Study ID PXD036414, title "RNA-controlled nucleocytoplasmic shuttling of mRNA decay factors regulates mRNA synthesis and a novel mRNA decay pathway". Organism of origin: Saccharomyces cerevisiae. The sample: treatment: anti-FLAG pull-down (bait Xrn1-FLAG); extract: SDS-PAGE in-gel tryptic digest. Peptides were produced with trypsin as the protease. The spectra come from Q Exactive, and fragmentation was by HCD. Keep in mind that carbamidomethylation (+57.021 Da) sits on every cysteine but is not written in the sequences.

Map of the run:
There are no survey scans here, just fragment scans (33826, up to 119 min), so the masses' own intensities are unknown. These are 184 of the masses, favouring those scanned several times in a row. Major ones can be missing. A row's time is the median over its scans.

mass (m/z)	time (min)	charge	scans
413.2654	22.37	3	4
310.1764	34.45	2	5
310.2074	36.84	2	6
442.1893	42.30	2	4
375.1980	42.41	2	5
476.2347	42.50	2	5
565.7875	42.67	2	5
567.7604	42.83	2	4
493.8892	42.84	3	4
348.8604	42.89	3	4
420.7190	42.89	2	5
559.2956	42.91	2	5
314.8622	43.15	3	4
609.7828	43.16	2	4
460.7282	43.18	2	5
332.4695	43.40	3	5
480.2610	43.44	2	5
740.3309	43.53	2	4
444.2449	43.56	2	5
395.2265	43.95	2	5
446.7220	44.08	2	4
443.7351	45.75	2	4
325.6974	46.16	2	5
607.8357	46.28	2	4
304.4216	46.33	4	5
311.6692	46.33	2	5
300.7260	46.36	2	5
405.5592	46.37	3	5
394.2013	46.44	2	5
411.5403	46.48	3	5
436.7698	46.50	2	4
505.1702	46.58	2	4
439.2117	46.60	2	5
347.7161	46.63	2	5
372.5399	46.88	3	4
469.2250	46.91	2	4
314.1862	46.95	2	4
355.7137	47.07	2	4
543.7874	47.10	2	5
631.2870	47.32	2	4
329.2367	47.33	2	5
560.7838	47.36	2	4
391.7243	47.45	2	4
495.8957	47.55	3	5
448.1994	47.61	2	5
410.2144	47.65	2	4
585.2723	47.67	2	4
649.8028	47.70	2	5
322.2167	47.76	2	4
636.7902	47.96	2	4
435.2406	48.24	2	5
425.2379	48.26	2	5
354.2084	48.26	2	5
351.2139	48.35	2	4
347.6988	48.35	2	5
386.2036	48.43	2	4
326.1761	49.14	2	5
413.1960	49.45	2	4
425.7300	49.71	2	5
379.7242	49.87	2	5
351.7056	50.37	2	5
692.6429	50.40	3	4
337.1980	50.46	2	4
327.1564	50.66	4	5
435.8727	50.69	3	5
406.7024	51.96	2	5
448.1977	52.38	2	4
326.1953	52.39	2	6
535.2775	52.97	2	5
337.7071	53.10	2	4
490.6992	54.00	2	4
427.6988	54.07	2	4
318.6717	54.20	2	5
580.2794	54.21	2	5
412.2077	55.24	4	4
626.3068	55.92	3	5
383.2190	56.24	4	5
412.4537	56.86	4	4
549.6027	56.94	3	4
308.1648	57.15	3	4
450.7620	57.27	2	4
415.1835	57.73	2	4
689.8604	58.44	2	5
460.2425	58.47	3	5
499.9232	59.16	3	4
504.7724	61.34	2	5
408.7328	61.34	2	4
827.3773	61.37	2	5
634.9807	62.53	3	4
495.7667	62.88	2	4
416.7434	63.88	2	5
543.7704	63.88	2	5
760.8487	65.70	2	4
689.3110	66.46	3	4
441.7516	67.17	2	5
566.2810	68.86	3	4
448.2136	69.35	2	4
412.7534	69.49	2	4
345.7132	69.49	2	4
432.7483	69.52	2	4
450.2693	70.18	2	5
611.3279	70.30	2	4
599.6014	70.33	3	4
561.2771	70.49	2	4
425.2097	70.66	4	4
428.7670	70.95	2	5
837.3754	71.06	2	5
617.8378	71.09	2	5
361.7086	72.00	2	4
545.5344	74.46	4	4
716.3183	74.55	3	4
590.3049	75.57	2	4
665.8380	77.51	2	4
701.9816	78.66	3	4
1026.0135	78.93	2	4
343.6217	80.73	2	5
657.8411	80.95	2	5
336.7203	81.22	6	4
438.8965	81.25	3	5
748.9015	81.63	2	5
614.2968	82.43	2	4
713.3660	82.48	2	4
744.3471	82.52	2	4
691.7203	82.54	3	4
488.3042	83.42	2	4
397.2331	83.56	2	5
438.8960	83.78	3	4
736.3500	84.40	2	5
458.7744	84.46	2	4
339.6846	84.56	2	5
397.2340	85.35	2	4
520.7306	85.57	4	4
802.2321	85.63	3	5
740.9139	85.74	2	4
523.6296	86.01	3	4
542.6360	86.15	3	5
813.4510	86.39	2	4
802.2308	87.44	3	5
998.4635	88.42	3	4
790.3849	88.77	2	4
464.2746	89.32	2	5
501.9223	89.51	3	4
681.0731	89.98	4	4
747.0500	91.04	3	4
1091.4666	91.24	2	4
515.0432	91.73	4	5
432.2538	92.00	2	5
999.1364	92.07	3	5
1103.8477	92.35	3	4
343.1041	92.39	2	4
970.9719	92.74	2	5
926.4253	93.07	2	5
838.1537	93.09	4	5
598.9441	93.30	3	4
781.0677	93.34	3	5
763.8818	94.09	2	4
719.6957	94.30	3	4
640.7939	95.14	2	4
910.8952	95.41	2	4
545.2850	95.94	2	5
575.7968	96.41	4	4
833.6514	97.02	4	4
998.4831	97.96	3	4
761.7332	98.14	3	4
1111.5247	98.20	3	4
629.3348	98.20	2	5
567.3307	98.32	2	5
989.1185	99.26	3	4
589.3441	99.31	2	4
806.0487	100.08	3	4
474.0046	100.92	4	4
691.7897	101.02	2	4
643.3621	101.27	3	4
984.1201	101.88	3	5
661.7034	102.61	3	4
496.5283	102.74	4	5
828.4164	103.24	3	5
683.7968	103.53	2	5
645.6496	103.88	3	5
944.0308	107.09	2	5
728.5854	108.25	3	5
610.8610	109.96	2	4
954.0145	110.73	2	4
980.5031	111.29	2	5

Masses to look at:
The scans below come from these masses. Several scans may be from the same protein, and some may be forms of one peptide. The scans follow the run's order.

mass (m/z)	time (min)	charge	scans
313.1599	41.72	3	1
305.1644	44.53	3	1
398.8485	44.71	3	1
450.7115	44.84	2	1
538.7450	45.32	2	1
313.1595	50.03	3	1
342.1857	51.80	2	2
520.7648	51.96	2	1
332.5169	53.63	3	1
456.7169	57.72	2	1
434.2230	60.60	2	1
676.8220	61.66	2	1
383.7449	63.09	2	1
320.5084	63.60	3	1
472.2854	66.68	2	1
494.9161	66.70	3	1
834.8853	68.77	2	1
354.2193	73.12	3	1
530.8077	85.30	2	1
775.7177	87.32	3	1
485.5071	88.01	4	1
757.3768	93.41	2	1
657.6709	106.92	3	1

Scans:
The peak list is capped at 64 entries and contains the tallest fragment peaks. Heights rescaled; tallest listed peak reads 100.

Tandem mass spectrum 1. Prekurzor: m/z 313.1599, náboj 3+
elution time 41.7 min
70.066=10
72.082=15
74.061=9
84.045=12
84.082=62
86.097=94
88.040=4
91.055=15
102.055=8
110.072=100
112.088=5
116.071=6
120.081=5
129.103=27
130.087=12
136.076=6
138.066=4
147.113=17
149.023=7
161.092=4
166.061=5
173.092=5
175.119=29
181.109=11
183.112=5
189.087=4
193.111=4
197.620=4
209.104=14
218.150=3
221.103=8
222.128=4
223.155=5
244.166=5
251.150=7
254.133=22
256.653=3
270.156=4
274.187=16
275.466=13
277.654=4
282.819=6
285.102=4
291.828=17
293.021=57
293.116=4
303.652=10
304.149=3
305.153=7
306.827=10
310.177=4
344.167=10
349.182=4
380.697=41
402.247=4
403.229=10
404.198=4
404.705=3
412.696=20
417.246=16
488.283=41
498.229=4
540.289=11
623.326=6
Call: LHM(ox)HEVR
Estimated confidence: confident
Close rivals: none
Peak identities: 72.082: imm V, 84.045: imm E-H2O, 86.097: imm L/I, 102.055: imm E, 110.072: imm H, 112.088: imm R-NH3, 175.119: y1+, 193.111: y3-H2O++, 223.155: a2+, 251.150: b2+, 274.187: y2+, 275.466: y6+++, 291.828: p-CH4SO+++, 344.167: y5++, 380.697: y6-CH4SO++, 403.229: y3+, 412.696: y6++, 540.289: y4+, 623.326: y5-CH4SO+

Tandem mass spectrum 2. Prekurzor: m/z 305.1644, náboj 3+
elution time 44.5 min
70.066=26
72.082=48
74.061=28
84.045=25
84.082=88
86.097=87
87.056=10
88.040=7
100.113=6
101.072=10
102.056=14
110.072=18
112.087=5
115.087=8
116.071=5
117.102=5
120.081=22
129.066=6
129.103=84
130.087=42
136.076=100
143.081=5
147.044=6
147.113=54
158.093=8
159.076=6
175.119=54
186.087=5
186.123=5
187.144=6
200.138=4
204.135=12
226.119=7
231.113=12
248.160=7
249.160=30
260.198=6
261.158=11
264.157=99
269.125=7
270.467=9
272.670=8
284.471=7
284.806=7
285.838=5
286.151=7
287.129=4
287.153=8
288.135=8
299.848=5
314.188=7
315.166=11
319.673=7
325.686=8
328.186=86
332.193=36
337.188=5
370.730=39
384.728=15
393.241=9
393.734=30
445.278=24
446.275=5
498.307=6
Call: TNAETHLK
Estimated confidence: probable
Close rivals: none
Peak identities: 74.061: y1++, 84.045: imm E-H2O, 84.082: imm K-NH3, 86.097: imm L/I, 87.056: imm N, 102.056: imm E, 110.072: imm H, 129.103: y1-H2O+, 130.087: y1-NH3+, 147.113: y1+, 260.198: y2+, 269.125: b3-H2O+, 498.307: y4+

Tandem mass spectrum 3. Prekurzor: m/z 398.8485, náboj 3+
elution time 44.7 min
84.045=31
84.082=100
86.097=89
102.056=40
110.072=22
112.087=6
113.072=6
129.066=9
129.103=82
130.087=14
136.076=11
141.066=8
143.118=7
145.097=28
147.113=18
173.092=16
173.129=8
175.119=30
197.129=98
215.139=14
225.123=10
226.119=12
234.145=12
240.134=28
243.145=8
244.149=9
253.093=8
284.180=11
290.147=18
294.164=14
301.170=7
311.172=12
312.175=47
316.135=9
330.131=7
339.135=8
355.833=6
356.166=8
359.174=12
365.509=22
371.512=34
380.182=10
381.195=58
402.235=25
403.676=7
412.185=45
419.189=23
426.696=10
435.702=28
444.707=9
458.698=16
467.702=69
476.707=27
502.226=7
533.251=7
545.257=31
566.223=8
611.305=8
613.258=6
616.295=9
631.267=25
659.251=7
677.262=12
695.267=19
Call: ELEKEM(ox)EDR
Estimated confidence: confident
Close rivals: none
Peak identities: 84.045: imm E-H2O, 84.082: imm K-NH3, 86.097: imm L/I, 102.056: a1+, 112.087: imm R-NH3, 175.119: y1+, 215.139: a2+, 225.123: b2-H2O+, 290.147: y2+, 339.135: y5-H2O++, 355.833: y8+++, 403.676: y6-NH3++, 412.185: y6++, 419.189: y3+, 444.707: y7-CH4SO++, 467.702: y7-H2O++, 476.707: y7++, 502.226: y4-CH4SO+, 533.251: y8++, 566.223: y4+, 611.305: b5-H2O+, 631.267: y5-CH4SO+, 677.262: y5-H2O+, 695.267: y5+

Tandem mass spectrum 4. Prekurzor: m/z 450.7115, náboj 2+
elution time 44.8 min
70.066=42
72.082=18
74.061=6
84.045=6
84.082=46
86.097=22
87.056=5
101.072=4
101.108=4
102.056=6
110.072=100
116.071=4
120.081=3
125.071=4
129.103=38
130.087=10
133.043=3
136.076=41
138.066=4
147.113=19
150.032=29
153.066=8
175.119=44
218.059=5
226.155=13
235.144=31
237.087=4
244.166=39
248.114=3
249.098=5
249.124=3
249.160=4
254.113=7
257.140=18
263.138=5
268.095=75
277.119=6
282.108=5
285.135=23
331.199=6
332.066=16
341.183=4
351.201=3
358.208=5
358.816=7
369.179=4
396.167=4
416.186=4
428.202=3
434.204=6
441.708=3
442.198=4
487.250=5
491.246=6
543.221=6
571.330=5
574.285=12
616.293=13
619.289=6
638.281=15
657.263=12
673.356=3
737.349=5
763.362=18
Call: HFEENPK
Estimated confidence: probable
Close rivals: none
Peak identities: 70.066: imm P, 84.045: imm E-H2O, 84.082: imm K-NH3, 87.056: imm N, 101.108: imm K, 102.056: imm E, 110.072: imm H, 120.081: imm F, 129.103: y1-H2O+, 130.087: y1-NH3+, 147.113: y1+, 226.155: y2-H2O+, 244.166: y2+, 257.140: a2+, 285.135: b2+, 341.183: y3-NH3+, 358.208: y3+, 396.167: b3-H2O+, 441.708: p-H2O++, 442.198: p-NH3++, 487.250: y4+, 543.221: b4+, 616.293: y5+, 657.263: b5+, 763.362: y6+

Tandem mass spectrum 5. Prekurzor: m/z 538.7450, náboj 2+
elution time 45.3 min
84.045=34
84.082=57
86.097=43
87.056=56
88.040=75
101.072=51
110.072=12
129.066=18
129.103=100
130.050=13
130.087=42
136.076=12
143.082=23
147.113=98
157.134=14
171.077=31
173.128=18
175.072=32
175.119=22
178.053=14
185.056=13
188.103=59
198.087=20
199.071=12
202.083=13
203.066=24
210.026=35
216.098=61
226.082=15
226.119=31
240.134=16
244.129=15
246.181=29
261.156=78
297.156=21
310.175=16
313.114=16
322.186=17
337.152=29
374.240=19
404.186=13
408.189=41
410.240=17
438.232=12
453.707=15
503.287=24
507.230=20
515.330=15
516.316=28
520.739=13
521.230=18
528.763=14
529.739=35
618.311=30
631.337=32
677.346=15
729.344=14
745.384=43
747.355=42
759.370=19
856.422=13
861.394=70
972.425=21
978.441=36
Call: NTNEDEINK
Estimated confidence: confident
Close rivals: none
Peak identities: 84.045: imm E-H2O, 84.082: imm K-NH3, 86.097: imm L/I, 87.056: a1+, 88.040: imm D, 129.103: y1-H2O+, 130.087: y1-NH3+, 147.113: y1+, 188.103: a2+, 198.087: b2-H2O+, 199.071: b2-NH3+, 216.098: b2+, 244.129: y2-NH3+, 261.156: y2+, 313.114: b3-NH3+, 374.240: y3+, 503.287: y4+, 529.739: p-H2O++, 618.311: y5+, 729.344: y6-H2O+, 747.355: y6+, 861.394: y7+

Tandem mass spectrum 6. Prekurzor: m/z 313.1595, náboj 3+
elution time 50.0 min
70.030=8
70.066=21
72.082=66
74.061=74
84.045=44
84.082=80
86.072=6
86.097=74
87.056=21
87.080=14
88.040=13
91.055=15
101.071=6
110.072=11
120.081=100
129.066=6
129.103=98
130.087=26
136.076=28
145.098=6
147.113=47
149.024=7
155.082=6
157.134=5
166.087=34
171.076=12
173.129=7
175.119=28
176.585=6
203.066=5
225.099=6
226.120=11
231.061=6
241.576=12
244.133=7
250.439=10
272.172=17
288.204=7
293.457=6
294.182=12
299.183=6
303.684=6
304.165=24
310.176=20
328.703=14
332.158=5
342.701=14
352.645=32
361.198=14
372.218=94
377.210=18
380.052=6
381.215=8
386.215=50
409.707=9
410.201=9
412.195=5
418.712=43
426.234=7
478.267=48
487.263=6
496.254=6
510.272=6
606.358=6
Call: TDDKPSFK
Estimated confidence: confident
Close rivals: none
Peak identities: 70.066: imm P, 74.061: y1++, 84.082: imm K-NH3, 88.040: imm D, 120.081: imm F, 129.103: y1-H2O+, 130.087: y1-NH3+, 147.113: y1+, 294.182: y2+, 303.684: y5++, 332.158: internal PSF, 361.198: y6++, 381.215: y3+, 409.707: y7-H2O++, 410.201: y7-NH3++, 418.712: y7++, 478.267: y4+, 606.358: y5+

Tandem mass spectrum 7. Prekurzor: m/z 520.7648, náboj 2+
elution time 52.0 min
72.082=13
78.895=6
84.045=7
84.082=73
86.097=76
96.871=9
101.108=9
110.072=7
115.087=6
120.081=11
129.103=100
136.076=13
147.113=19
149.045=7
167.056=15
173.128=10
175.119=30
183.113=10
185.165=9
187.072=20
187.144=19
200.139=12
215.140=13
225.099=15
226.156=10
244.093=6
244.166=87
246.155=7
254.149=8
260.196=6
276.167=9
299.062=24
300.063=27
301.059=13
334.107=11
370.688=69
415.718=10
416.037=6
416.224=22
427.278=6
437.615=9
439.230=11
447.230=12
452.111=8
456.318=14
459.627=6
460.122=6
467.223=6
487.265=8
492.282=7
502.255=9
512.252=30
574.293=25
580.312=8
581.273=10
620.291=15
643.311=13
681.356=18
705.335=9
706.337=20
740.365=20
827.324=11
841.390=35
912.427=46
Call: KACTIYER
Estimated confidence: confident
Close rivals: none
Peak identities: 84.045: imm E-H2O, 84.082: imm K-NH3, 86.097: imm L/I, 101.108: a1+, 136.076: imm Y, 175.119: y1+, 183.113: b2-NH3+, 200.139: b2+, 467.223: y3+, 512.252: p-NH3++, 580.312: y4+, 681.356: y5+, 841.390: y6+, 912.427: y7+
Probable second peptide in the scan: DAM(ox)MSAPGSR/2 at m/z 519.72, with 187.072: b2+, 334.107: b3+, 416.224: y4+, 487.265: y5+, 574.293: y6+, 705.335: y7+

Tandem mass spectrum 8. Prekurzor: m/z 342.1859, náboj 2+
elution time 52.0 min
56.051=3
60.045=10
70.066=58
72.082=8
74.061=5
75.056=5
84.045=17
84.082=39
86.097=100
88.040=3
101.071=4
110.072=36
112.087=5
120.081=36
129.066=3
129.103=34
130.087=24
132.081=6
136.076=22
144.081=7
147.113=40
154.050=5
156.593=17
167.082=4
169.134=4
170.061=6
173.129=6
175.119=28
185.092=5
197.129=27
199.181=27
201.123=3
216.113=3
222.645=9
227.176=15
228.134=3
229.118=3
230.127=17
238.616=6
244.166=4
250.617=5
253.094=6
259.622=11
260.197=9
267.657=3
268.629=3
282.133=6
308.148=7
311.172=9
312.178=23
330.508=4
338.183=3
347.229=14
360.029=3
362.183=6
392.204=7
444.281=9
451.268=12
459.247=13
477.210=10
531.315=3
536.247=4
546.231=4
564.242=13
Call: none found

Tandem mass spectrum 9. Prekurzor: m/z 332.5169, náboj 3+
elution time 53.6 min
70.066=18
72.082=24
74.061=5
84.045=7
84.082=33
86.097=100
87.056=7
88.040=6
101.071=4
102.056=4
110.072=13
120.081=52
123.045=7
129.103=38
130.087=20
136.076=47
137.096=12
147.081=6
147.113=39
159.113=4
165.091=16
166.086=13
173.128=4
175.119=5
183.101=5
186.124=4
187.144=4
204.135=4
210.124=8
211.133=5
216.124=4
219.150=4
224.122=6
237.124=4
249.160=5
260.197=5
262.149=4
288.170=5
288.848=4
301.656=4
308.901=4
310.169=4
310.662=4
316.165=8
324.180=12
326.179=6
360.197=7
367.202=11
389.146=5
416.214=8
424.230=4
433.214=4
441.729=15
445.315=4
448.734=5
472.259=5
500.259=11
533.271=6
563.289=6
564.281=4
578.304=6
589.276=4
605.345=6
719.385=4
Call: LYNCIGKK
Estimated confidence: confident
Close rivals: none
Peak identities: 74.061: y1++, 84.082: imm K-NH3, 86.097: imm L/I, 87.056: imm N, 129.103: y1-H2O+, 130.087: y1-NH3+, 136.076: imm Y, 147.113: y1+, 249.160: a2+, 360.197: y6++, 416.214: b7-H2O++, 433.214: y7-NH3++, 441.729: y7++, 445.315: y4+, 605.345: y5+, 719.385: y6+

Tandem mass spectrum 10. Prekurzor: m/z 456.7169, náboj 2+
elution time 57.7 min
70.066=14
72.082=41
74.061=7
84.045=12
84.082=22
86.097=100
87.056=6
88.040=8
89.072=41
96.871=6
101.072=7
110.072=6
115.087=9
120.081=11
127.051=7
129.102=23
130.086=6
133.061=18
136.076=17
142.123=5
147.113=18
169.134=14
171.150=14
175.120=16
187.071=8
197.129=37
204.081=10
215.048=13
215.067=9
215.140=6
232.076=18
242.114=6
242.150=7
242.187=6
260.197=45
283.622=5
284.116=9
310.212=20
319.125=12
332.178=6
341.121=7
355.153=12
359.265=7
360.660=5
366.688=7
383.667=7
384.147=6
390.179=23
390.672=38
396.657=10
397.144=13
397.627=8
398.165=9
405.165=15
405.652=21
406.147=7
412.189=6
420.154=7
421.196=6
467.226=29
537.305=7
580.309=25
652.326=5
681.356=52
Relative to scan 7, this peptide measures about 128.10 Da lighter. Shared peaks include that scan's y1+, y3+, y4+ and y5+.
Call: ACTIYER
Estimated confidence: confident
Close rivals: none
Peak identities: 74.061: imm T, 84.045: imm E-H2O, 86.097: imm L/I, 136.076: imm Y, 175.120: y1+, 204.081: a2+, 232.076: b2+, 332.178: y5-H2O++, 412.189: y6-H2O++, 421.196: y6++, 467.226: y3+, 580.309: y4+, 681.356: y5+

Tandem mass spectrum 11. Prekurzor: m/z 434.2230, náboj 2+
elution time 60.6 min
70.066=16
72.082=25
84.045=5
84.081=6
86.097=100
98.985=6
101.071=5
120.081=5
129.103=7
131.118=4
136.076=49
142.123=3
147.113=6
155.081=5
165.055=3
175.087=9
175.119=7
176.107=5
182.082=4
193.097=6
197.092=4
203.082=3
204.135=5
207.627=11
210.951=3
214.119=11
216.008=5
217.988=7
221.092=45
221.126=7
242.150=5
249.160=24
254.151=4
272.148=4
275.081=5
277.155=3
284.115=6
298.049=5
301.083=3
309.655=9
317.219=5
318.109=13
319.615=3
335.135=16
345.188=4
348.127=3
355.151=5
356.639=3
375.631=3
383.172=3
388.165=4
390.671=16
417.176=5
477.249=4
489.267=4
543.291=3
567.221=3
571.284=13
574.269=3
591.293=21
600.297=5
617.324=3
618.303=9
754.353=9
Compared with scan 9, this peptide measures about 128.10 Da lighter. Shared peaks include that scan's y1+. Moved by the same mass: that scan's y4+ to 317.219 (y3+ here), y5+ to 477.249 (y4+ here), y6+ to 591.293 (y5+ here).
Call: LYNCIGK
Estimated confidence: confident
Close rivals: none
Peak identities: 84.081: imm K-NH3, 86.097: imm L/I, 129.103: y1-H2O+, 136.076: imm Y, 147.113: y1+, 204.135: y2+, 249.160: a2+, 277.155: b2+, 317.219: y3+, 388.165: internal NCI, 477.249: y4+, 574.269: y5-NH3+, 591.293: y5+, 754.353: y6+

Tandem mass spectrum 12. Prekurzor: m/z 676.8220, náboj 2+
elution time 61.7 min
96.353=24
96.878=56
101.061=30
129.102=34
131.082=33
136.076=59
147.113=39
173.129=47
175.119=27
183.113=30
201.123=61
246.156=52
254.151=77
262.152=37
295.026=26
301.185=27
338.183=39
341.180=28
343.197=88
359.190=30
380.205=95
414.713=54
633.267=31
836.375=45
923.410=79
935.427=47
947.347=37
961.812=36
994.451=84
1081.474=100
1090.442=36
Call: ASLSASENDM(ox)ALK
Estimated confidence: probable
Close rivals: none
Peak identities: 129.102: y1-H2O+, 131.082: a2+, 147.113: y1+, 254.151: b3-H2O+, 341.180: b4-H2O+, 359.190: b4+, 836.375: y7+, 923.410: y8+, 994.451: y9+, 1081.474: y10+

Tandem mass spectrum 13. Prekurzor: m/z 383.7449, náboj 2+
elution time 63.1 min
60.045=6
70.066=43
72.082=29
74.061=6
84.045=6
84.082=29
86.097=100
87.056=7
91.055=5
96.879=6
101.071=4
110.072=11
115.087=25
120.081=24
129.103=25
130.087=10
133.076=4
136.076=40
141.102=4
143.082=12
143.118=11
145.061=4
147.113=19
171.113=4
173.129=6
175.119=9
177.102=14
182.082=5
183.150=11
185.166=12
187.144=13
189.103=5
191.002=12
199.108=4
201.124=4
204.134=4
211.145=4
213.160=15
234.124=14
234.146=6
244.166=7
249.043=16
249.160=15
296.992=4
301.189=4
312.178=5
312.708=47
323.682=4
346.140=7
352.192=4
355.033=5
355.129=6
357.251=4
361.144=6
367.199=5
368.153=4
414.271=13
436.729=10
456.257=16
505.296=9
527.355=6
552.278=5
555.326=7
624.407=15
Call: AAPILGPK
Estimated confidence: confident
Close rivals: none
Peak identities: 70.066: imm P, 84.082: imm K-NH3, 86.097: imm L/I, 115.087: a2+, 129.103: y1-H2O+, 130.087: y1-NH3+, 143.082: b2+, 147.113: y1+, 244.166: y2+, 301.189: y3+, 312.708: y6++, 414.271: y4+, 527.355: y5+, 624.407: y6+

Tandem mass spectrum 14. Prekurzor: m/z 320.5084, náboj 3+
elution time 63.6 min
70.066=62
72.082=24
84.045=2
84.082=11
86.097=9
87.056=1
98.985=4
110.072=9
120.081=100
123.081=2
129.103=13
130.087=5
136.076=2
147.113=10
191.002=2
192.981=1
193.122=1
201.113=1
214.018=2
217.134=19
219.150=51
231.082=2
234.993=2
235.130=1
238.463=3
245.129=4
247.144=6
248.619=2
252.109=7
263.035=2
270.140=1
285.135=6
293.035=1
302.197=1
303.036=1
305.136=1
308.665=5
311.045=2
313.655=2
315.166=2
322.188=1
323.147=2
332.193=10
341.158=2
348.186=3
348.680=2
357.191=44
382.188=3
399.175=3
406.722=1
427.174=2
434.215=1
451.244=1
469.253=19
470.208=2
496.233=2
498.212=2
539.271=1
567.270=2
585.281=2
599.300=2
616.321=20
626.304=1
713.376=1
Call: FVPFHNAK
Estimated confidence: confident
Close rivals: none
Peak identities: 70.066: imm P, 72.082: imm V, 84.082: imm K-NH3, 87.056: imm N, 110.072: imm H, 120.081: imm F, 129.103: y1-H2O+, 130.087: y1-NH3+, 147.113: y1+, 217.134: internal PF-CO, 219.150: a2+, 235.130: y4++, 238.463: y6+++, 245.129: internal PF, 247.144: b2+, 252.109: internal HN, 285.135: internal FH, 308.665: y5++, 315.166: y3-NH3+, 323.147: internal HNA, 332.193: y3+, 348.680: y6-NH3++, 357.191: y6++, 382.188: internal PFH, 399.175: internal FHN, 406.722: y7++, 451.244: y4-H2O+, 469.253: y4+, 496.233: internal PFHN, 567.270: internal PFHNA, 599.300: y5-NH3+, 616.321: y5+, 713.376: y6+

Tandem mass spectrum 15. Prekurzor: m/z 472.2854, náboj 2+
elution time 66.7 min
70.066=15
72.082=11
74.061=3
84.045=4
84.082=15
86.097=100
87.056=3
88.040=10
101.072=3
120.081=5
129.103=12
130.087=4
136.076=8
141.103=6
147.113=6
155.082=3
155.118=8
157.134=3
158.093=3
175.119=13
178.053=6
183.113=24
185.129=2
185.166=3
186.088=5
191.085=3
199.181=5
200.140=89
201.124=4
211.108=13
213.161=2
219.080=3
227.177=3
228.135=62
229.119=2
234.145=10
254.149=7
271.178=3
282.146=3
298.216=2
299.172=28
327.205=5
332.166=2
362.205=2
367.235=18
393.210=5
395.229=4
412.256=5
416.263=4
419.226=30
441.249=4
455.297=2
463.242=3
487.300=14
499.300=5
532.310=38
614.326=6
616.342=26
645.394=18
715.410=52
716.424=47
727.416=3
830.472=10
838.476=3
Call: LNALIGQSK
Estimated confidence: confident
Close rivals: none
Peak identities: 84.045: imm Q-NH3, 84.082: imm K-NH3, 86.097: imm L/I, 87.056: imm N, 101.072: imm Q, 129.103: y1-H2O+, 130.087: y1-NH3+, 147.113: y1+, 157.134: internal AL-CO, 158.093: internal NA-CO, 185.129: internal AL, 186.088: internal NA, 199.181: internal LI-CO, 200.140: a2+, 211.108: b2-NH3+, 227.177: internal LI, 228.135: b2+, 234.145: y2+, 271.178: a3+, 282.146: b3-NH3+, 299.172: b3+, 362.205: y3+, 395.229: b4-NH3+, 412.256: b4+, 419.226: y4+, 532.310: y5+, 645.394: y6+, 830.472: y8+

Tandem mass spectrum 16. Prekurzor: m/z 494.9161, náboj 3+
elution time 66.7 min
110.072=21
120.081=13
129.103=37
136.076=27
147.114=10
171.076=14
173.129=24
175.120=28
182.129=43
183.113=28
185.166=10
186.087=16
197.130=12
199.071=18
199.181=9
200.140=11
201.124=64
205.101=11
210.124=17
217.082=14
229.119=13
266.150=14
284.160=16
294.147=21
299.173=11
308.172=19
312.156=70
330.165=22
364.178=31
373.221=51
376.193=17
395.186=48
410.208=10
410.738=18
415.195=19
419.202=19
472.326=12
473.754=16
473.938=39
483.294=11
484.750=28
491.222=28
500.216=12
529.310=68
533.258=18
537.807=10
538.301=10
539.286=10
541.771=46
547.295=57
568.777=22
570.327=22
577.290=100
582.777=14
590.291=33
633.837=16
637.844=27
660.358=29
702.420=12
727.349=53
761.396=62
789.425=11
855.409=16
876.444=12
Call: ESIANLQHVDSNR
Estimated confidence: confident
Close rivals: none
Peak identities: 110.072: imm H, 175.120: y1+, 199.071: b2-H2O+, 217.082: b2+, 299.173: internal IAN, 312.156: b3-H2O+, 330.165: b3+, 364.178: y6++, 376.193: y3+, 419.202: y7-H2O++, 484.750: y8++, 491.222: y4+, 533.258: y9-NH3++, 541.771: y9++, 568.777: y10-NH3++, 577.290: y10++, 590.291: y5+, 633.837: y11++, 727.349: y6+, 855.409: y7+

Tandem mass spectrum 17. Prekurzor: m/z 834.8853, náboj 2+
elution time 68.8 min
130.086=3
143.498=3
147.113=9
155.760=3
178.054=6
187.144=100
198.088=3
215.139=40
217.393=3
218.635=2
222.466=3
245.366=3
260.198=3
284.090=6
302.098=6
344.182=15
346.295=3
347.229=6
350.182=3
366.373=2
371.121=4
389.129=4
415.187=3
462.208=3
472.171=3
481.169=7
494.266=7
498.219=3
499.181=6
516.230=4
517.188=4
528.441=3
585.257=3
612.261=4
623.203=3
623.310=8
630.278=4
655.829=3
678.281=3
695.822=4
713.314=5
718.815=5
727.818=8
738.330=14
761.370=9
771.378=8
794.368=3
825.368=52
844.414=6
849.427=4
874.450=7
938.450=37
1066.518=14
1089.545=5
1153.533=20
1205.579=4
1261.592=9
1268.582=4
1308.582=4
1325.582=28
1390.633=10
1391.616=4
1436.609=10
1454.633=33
Call: TIEGDSQLSDEM(ox)SIK
Estimated confidence: confident
Close rivals: none
Peak identities: 130.086: y1-NH3+, 147.113: y1+, 187.144: a2+, 215.139: b2+, 260.198: y2+, 284.090: internal EGD-H2O, 302.098: internal EGD, 344.182: b3+, 347.229: y3+, 389.129: internal EGDS, 494.266: y4+, 498.219: b5-H2O+, 516.230: b5+, 585.257: b6-H2O+, 623.310: y5+, 695.822: y13-CH4SO++, 713.314: b7-H2O+, 718.815: y13-H2O++, 727.818: y13++, 738.330: y6+, 761.370: y7-CH4SO+, 825.368: y7+, 844.414: b8+, 874.450: y8-CH4SO+, 938.450: y8+, 1066.518: y9+, 1089.545: y10-CH4SO+, 1153.533: y10+, 1261.592: y12-CH4SO+, 1268.582: y11+, 1308.582: y12-NH3+, 1325.582: y12+, 1390.633: y13-CH4SO+, 1436.609: y13-H2O+, 1454.633: y13+

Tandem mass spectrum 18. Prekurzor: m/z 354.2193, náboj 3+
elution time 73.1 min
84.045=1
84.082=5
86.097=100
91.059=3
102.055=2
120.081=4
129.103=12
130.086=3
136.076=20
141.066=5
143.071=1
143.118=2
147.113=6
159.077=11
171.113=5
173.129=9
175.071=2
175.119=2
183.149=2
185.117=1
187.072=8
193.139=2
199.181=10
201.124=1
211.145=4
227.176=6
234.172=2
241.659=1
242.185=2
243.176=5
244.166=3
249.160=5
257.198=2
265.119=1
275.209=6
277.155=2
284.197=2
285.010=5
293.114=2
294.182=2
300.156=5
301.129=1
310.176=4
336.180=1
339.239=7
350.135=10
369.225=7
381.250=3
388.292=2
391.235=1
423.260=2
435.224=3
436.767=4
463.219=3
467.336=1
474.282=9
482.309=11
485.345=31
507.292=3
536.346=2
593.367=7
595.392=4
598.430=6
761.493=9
Call: IGEYLPLKK
Estimated confidence: confident
Close rivals: none
Peak identities: 84.045: imm E-H2O, 84.082: imm K-NH3, 86.097: imm L/I, 102.055: imm E, 129.103: y1-H2O+, 130.086: y1-NH3+, 136.076: imm Y, 143.118: a2+, 147.113: y1+, 159.077: internal GE-CO, 171.113: b2+, 183.149: internal LP-CO, 187.072: internal GE, 211.145: internal LP, 242.185: internal LK, 243.176: y4++, 249.160: internal YL-CO, 257.198: y2-H2O+, 265.119: internal EY-CO, 275.209: y2+, 277.155: internal YL, 293.114: internal EY, 300.156: b3+, 339.239: internal PLK, 350.135: internal GEY, 381.250: y6++, 388.292: y3+, 435.224: a4+, 436.767: y7-H2O++, 463.219: b4+, 467.336: y4-H2O+, 474.282: y8++, 485.345: y4+, 598.430: y5+, 761.493: y6+

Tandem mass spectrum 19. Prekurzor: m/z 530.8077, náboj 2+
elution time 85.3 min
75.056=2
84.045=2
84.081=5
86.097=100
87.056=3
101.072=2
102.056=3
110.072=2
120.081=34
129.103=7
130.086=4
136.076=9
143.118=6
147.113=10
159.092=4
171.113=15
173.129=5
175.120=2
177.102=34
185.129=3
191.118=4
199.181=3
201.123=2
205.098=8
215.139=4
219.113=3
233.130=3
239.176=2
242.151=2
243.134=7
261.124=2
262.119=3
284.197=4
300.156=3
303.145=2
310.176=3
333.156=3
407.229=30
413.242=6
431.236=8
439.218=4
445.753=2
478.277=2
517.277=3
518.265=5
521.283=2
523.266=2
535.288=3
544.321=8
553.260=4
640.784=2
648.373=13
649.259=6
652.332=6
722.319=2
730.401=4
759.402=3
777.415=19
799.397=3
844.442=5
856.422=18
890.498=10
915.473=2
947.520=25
Call: LGLELQPYK
Estimated confidence: confident
Close rivals: none
Peak identities: 84.045: imm E-H2O, 84.081: imm K-NH3, 86.097: imm L/I, 101.072: imm Q, 102.056: imm E, 129.103: y1-H2O+, 130.086: y1-NH3+, 136.076: imm Y, 143.118: a2+, 147.113: y1+, 171.113: b2+, 215.139: internal LE-CO, 233.130: internal PY-CO, 242.151: internal LQ, 243.134: internal LE, 261.124: internal PY, 284.197: b3+, 300.156: internal GLE, 310.176: y2+, 407.229: y3+, 413.242: b4+, 445.753: y7++, 517.277: y4-H2O+, 518.265: y4-NH3+, 535.288: y4+, 648.373: y5+, 759.402: y6-H2O+, 777.415: y6+, 890.498: y7+, 947.520: y8+
Probable second peptide in the scan: GFGFVNYEK/2 at m/z 530.76, with 205.098: b2+, 262.119: b3+, 439.218: y3+, 553.260: y4+, 652.332: y5+, 799.397: y6+, 856.422: y7+

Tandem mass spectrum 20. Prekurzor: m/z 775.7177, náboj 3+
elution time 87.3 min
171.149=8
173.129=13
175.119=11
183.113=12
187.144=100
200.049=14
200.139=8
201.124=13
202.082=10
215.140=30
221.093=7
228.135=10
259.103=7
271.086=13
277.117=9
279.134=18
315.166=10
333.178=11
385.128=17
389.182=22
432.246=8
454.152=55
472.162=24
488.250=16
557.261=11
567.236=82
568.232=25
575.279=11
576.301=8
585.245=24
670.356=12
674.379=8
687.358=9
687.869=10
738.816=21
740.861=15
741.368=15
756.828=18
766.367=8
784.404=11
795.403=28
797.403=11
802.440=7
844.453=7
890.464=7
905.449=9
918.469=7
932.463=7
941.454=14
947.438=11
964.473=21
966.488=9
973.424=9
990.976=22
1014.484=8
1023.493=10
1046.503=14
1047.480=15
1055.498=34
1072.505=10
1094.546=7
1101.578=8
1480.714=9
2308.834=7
Call: TIEGDSQLSDEM(ox)SIKEIVGEK isolated at M+1
Estimated confidence: probable
Close rivals: none
Peak identities: 187.144: a2+, 215.140: b2+, 315.166: y3-H2O+, 333.178: y3+, 432.246: y4+, 585.245: b6-H2O+, 674.379: y6+, 740.861: y13++, 741.368: y13++ 13C, 797.403: y14++, 990.976: y18++, 1023.493: y19-CH4SO++, 1046.503: y19-H2O++, 1055.498: y19++, 1480.714: y13+

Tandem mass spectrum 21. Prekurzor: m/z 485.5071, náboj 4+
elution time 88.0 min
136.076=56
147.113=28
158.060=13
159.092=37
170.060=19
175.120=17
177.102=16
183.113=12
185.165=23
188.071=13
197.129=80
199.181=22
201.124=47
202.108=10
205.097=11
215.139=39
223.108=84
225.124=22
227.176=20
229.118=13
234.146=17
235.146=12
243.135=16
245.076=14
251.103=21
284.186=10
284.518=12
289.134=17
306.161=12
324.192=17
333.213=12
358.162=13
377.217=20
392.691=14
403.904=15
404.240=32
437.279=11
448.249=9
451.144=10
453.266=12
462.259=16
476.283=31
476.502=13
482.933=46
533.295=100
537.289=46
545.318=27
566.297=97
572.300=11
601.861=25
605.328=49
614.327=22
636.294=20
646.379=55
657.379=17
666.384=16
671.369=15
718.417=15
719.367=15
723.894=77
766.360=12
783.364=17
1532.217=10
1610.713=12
Call: ELSYDELKDKLEVTTR
Estimated confidence: confident
Close rivals: none
Peak identities: 136.076: imm Y, 175.120: y1+, 215.139: a2+, 225.124: b2-H2O+, 243.135: b2+, 358.162: internal DEL, 377.217: y3+, 476.283: y4+, 482.933: y12+++, 537.289: y13+++, 545.318: y9++, 566.297: y14+++, 601.861: y10++, 605.328: y5+, 657.379: y11-H2O++, 666.384: y11++, 718.417: y6+, 723.894: y12++

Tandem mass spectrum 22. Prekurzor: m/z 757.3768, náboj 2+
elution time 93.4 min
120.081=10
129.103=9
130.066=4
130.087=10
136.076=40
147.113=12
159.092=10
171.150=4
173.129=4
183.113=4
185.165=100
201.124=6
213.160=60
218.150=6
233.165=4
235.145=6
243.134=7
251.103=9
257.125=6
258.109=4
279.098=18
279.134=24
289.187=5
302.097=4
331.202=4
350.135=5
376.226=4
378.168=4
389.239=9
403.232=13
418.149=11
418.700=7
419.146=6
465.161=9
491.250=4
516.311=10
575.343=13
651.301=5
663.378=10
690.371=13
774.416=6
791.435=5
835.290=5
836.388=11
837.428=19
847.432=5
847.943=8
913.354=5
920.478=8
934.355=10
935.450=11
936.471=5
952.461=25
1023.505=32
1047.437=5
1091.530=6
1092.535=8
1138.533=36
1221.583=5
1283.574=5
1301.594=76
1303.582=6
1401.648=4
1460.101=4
Call: IVYDADFDSVLEK
Estimated confidence: confident
Close rivals: none
Peak identities: 120.081: imm F, 129.103: y1-H2O+, 130.087: y1-NH3+, 136.076: imm Y, 147.113: y1+, 185.165: a2+, 213.160: b2+, 243.134: internal LE, 251.103: internal YD-CO, 279.098: internal YD, 302.097: internal DAD, 350.135: internal YDA, 376.226: b3+, 378.168: internal VYD, 389.239: y3+, 465.161: internal YDAD, 491.250: b4+, 575.343: y5+, 651.301: y11++, 690.371: y6+, 837.428: y7+, 935.450: y8-NH3+, 952.461: y8+, 1023.505: y9+, 1138.533: y10+, 1283.574: y11-H2O+, 1301.594: y11+

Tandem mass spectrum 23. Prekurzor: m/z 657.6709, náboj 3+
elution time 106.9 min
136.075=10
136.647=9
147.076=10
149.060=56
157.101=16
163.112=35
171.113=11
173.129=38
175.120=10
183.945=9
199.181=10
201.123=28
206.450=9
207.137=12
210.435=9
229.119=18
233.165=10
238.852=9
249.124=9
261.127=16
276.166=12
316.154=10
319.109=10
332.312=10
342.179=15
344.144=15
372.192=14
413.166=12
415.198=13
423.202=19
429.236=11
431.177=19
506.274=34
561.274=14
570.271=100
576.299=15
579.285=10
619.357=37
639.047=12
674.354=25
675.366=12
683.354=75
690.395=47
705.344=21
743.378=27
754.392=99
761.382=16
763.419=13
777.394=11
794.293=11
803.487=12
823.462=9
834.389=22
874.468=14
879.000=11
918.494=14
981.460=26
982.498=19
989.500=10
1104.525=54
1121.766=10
Call: M(ox)LATQLSLDDLALFM(ox)TR
Estimated confidence: confident
Close rivals: none
Peak identities: 173.129: internal LS-CO, 175.120: y1+, 201.123: internal LS, 229.119: internal LD, 261.127: b2+, 276.166: y2+, 342.179: y5++, 344.144: internal LDD, 415.198: b4-H2O+, 423.202: y3+, 429.236: internal LSLD, 431.177: internal SLDD, 506.274: y4-CH4SO+, 561.274: b5+, 570.271: y4+, 619.357: y5-CH4SO+, 674.354: b6+, 683.354: y5+, 690.395: y6-CH4SO+, 743.378: b7-H2O+, 754.392: y6+, 761.382: b7+, 874.468: b8+, 982.498: y8+, 989.500: b9+, 1104.525: b10+

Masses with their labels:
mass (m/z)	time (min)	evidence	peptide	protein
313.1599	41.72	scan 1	LHM(ox)HEVR	CLU1
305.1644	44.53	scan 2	TNAETHLK	NMD5
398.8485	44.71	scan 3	ELEKEM(ox)EDR	BUD22
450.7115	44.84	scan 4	HFEENPK	DBP9
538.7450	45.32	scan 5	NTNEDEINK	YKL023W
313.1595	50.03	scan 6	TDDKPSFK	CYS4
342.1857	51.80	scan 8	unlabelled	-
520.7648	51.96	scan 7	KACTIYER	CLU1
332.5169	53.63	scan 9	LYNCIGKK	BUD22
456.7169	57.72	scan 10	ACTIYER	CLU1
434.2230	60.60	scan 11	LYNCIGK	BUD22
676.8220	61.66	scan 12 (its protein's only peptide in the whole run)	ASLSASENDM(ox)ALK	YBR238C (rests on one peptide)
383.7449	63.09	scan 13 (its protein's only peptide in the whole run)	AAPILGPK	NUP170 (rests on one peptide)
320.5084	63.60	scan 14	FVPFHNAK	DBP9
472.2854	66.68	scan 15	LNALIGQSK	BUD22
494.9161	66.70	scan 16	ESIANLQHVDSNR	NMD5
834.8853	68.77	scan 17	TIEGDSQLSDEM(ox)SIK	CLU1
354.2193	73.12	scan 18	IGEYLPLKK	DBP9
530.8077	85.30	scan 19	LGLELQPYK	DBP9
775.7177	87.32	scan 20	TIEGDSQLSDEM(ox)SIKEIVGEK isolated at M+1	CLU1
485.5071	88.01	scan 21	ELSYDELKDKLEVTTR	YKL023W
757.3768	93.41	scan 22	IVYDADFDSVLEK	CLU1
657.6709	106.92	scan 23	M(ox)LATQLSLDDLALFM(ox)TR	BUD22

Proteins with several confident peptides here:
- Scans 1, 7, 10, 17, 20 and 22: 6 peptides of Clustered mitochondria protein 1 (CLU1, Q03690). These scans cover residues 76-96, 466-472, 534-546 and 1045-1052 of its 1277 residues.
- Scans 2 and 16: 2 peptides of Nonsense-mediated mRNA decay protein 5 (NMD5, P46970). These scans cover residues 22-29 and 1014-1026 of its 1048 residues.
- Scans 3, 9, 11, 15 and 23: 5 peptides of Bud site selection protein 22 (BUD22, Q04347). These scans cover residues 39-46, 121-137, 200-208 and 434-442 of its 519 residues.
- Scans 4, 14, 18 and 19: 4 peptides of ATP-dependent RNA helicase DBP9 (DBP9, Q06218). These scans cover residues 196-204, 461-469, 515-521 and 562-569 of its 594 residues.
- Scans 5 and 21: 2 peptides of Uncharacterized protein YKL023W (YKL023W, P36103). These scans cover residues 153-168 and 215-223 of its 277 residues.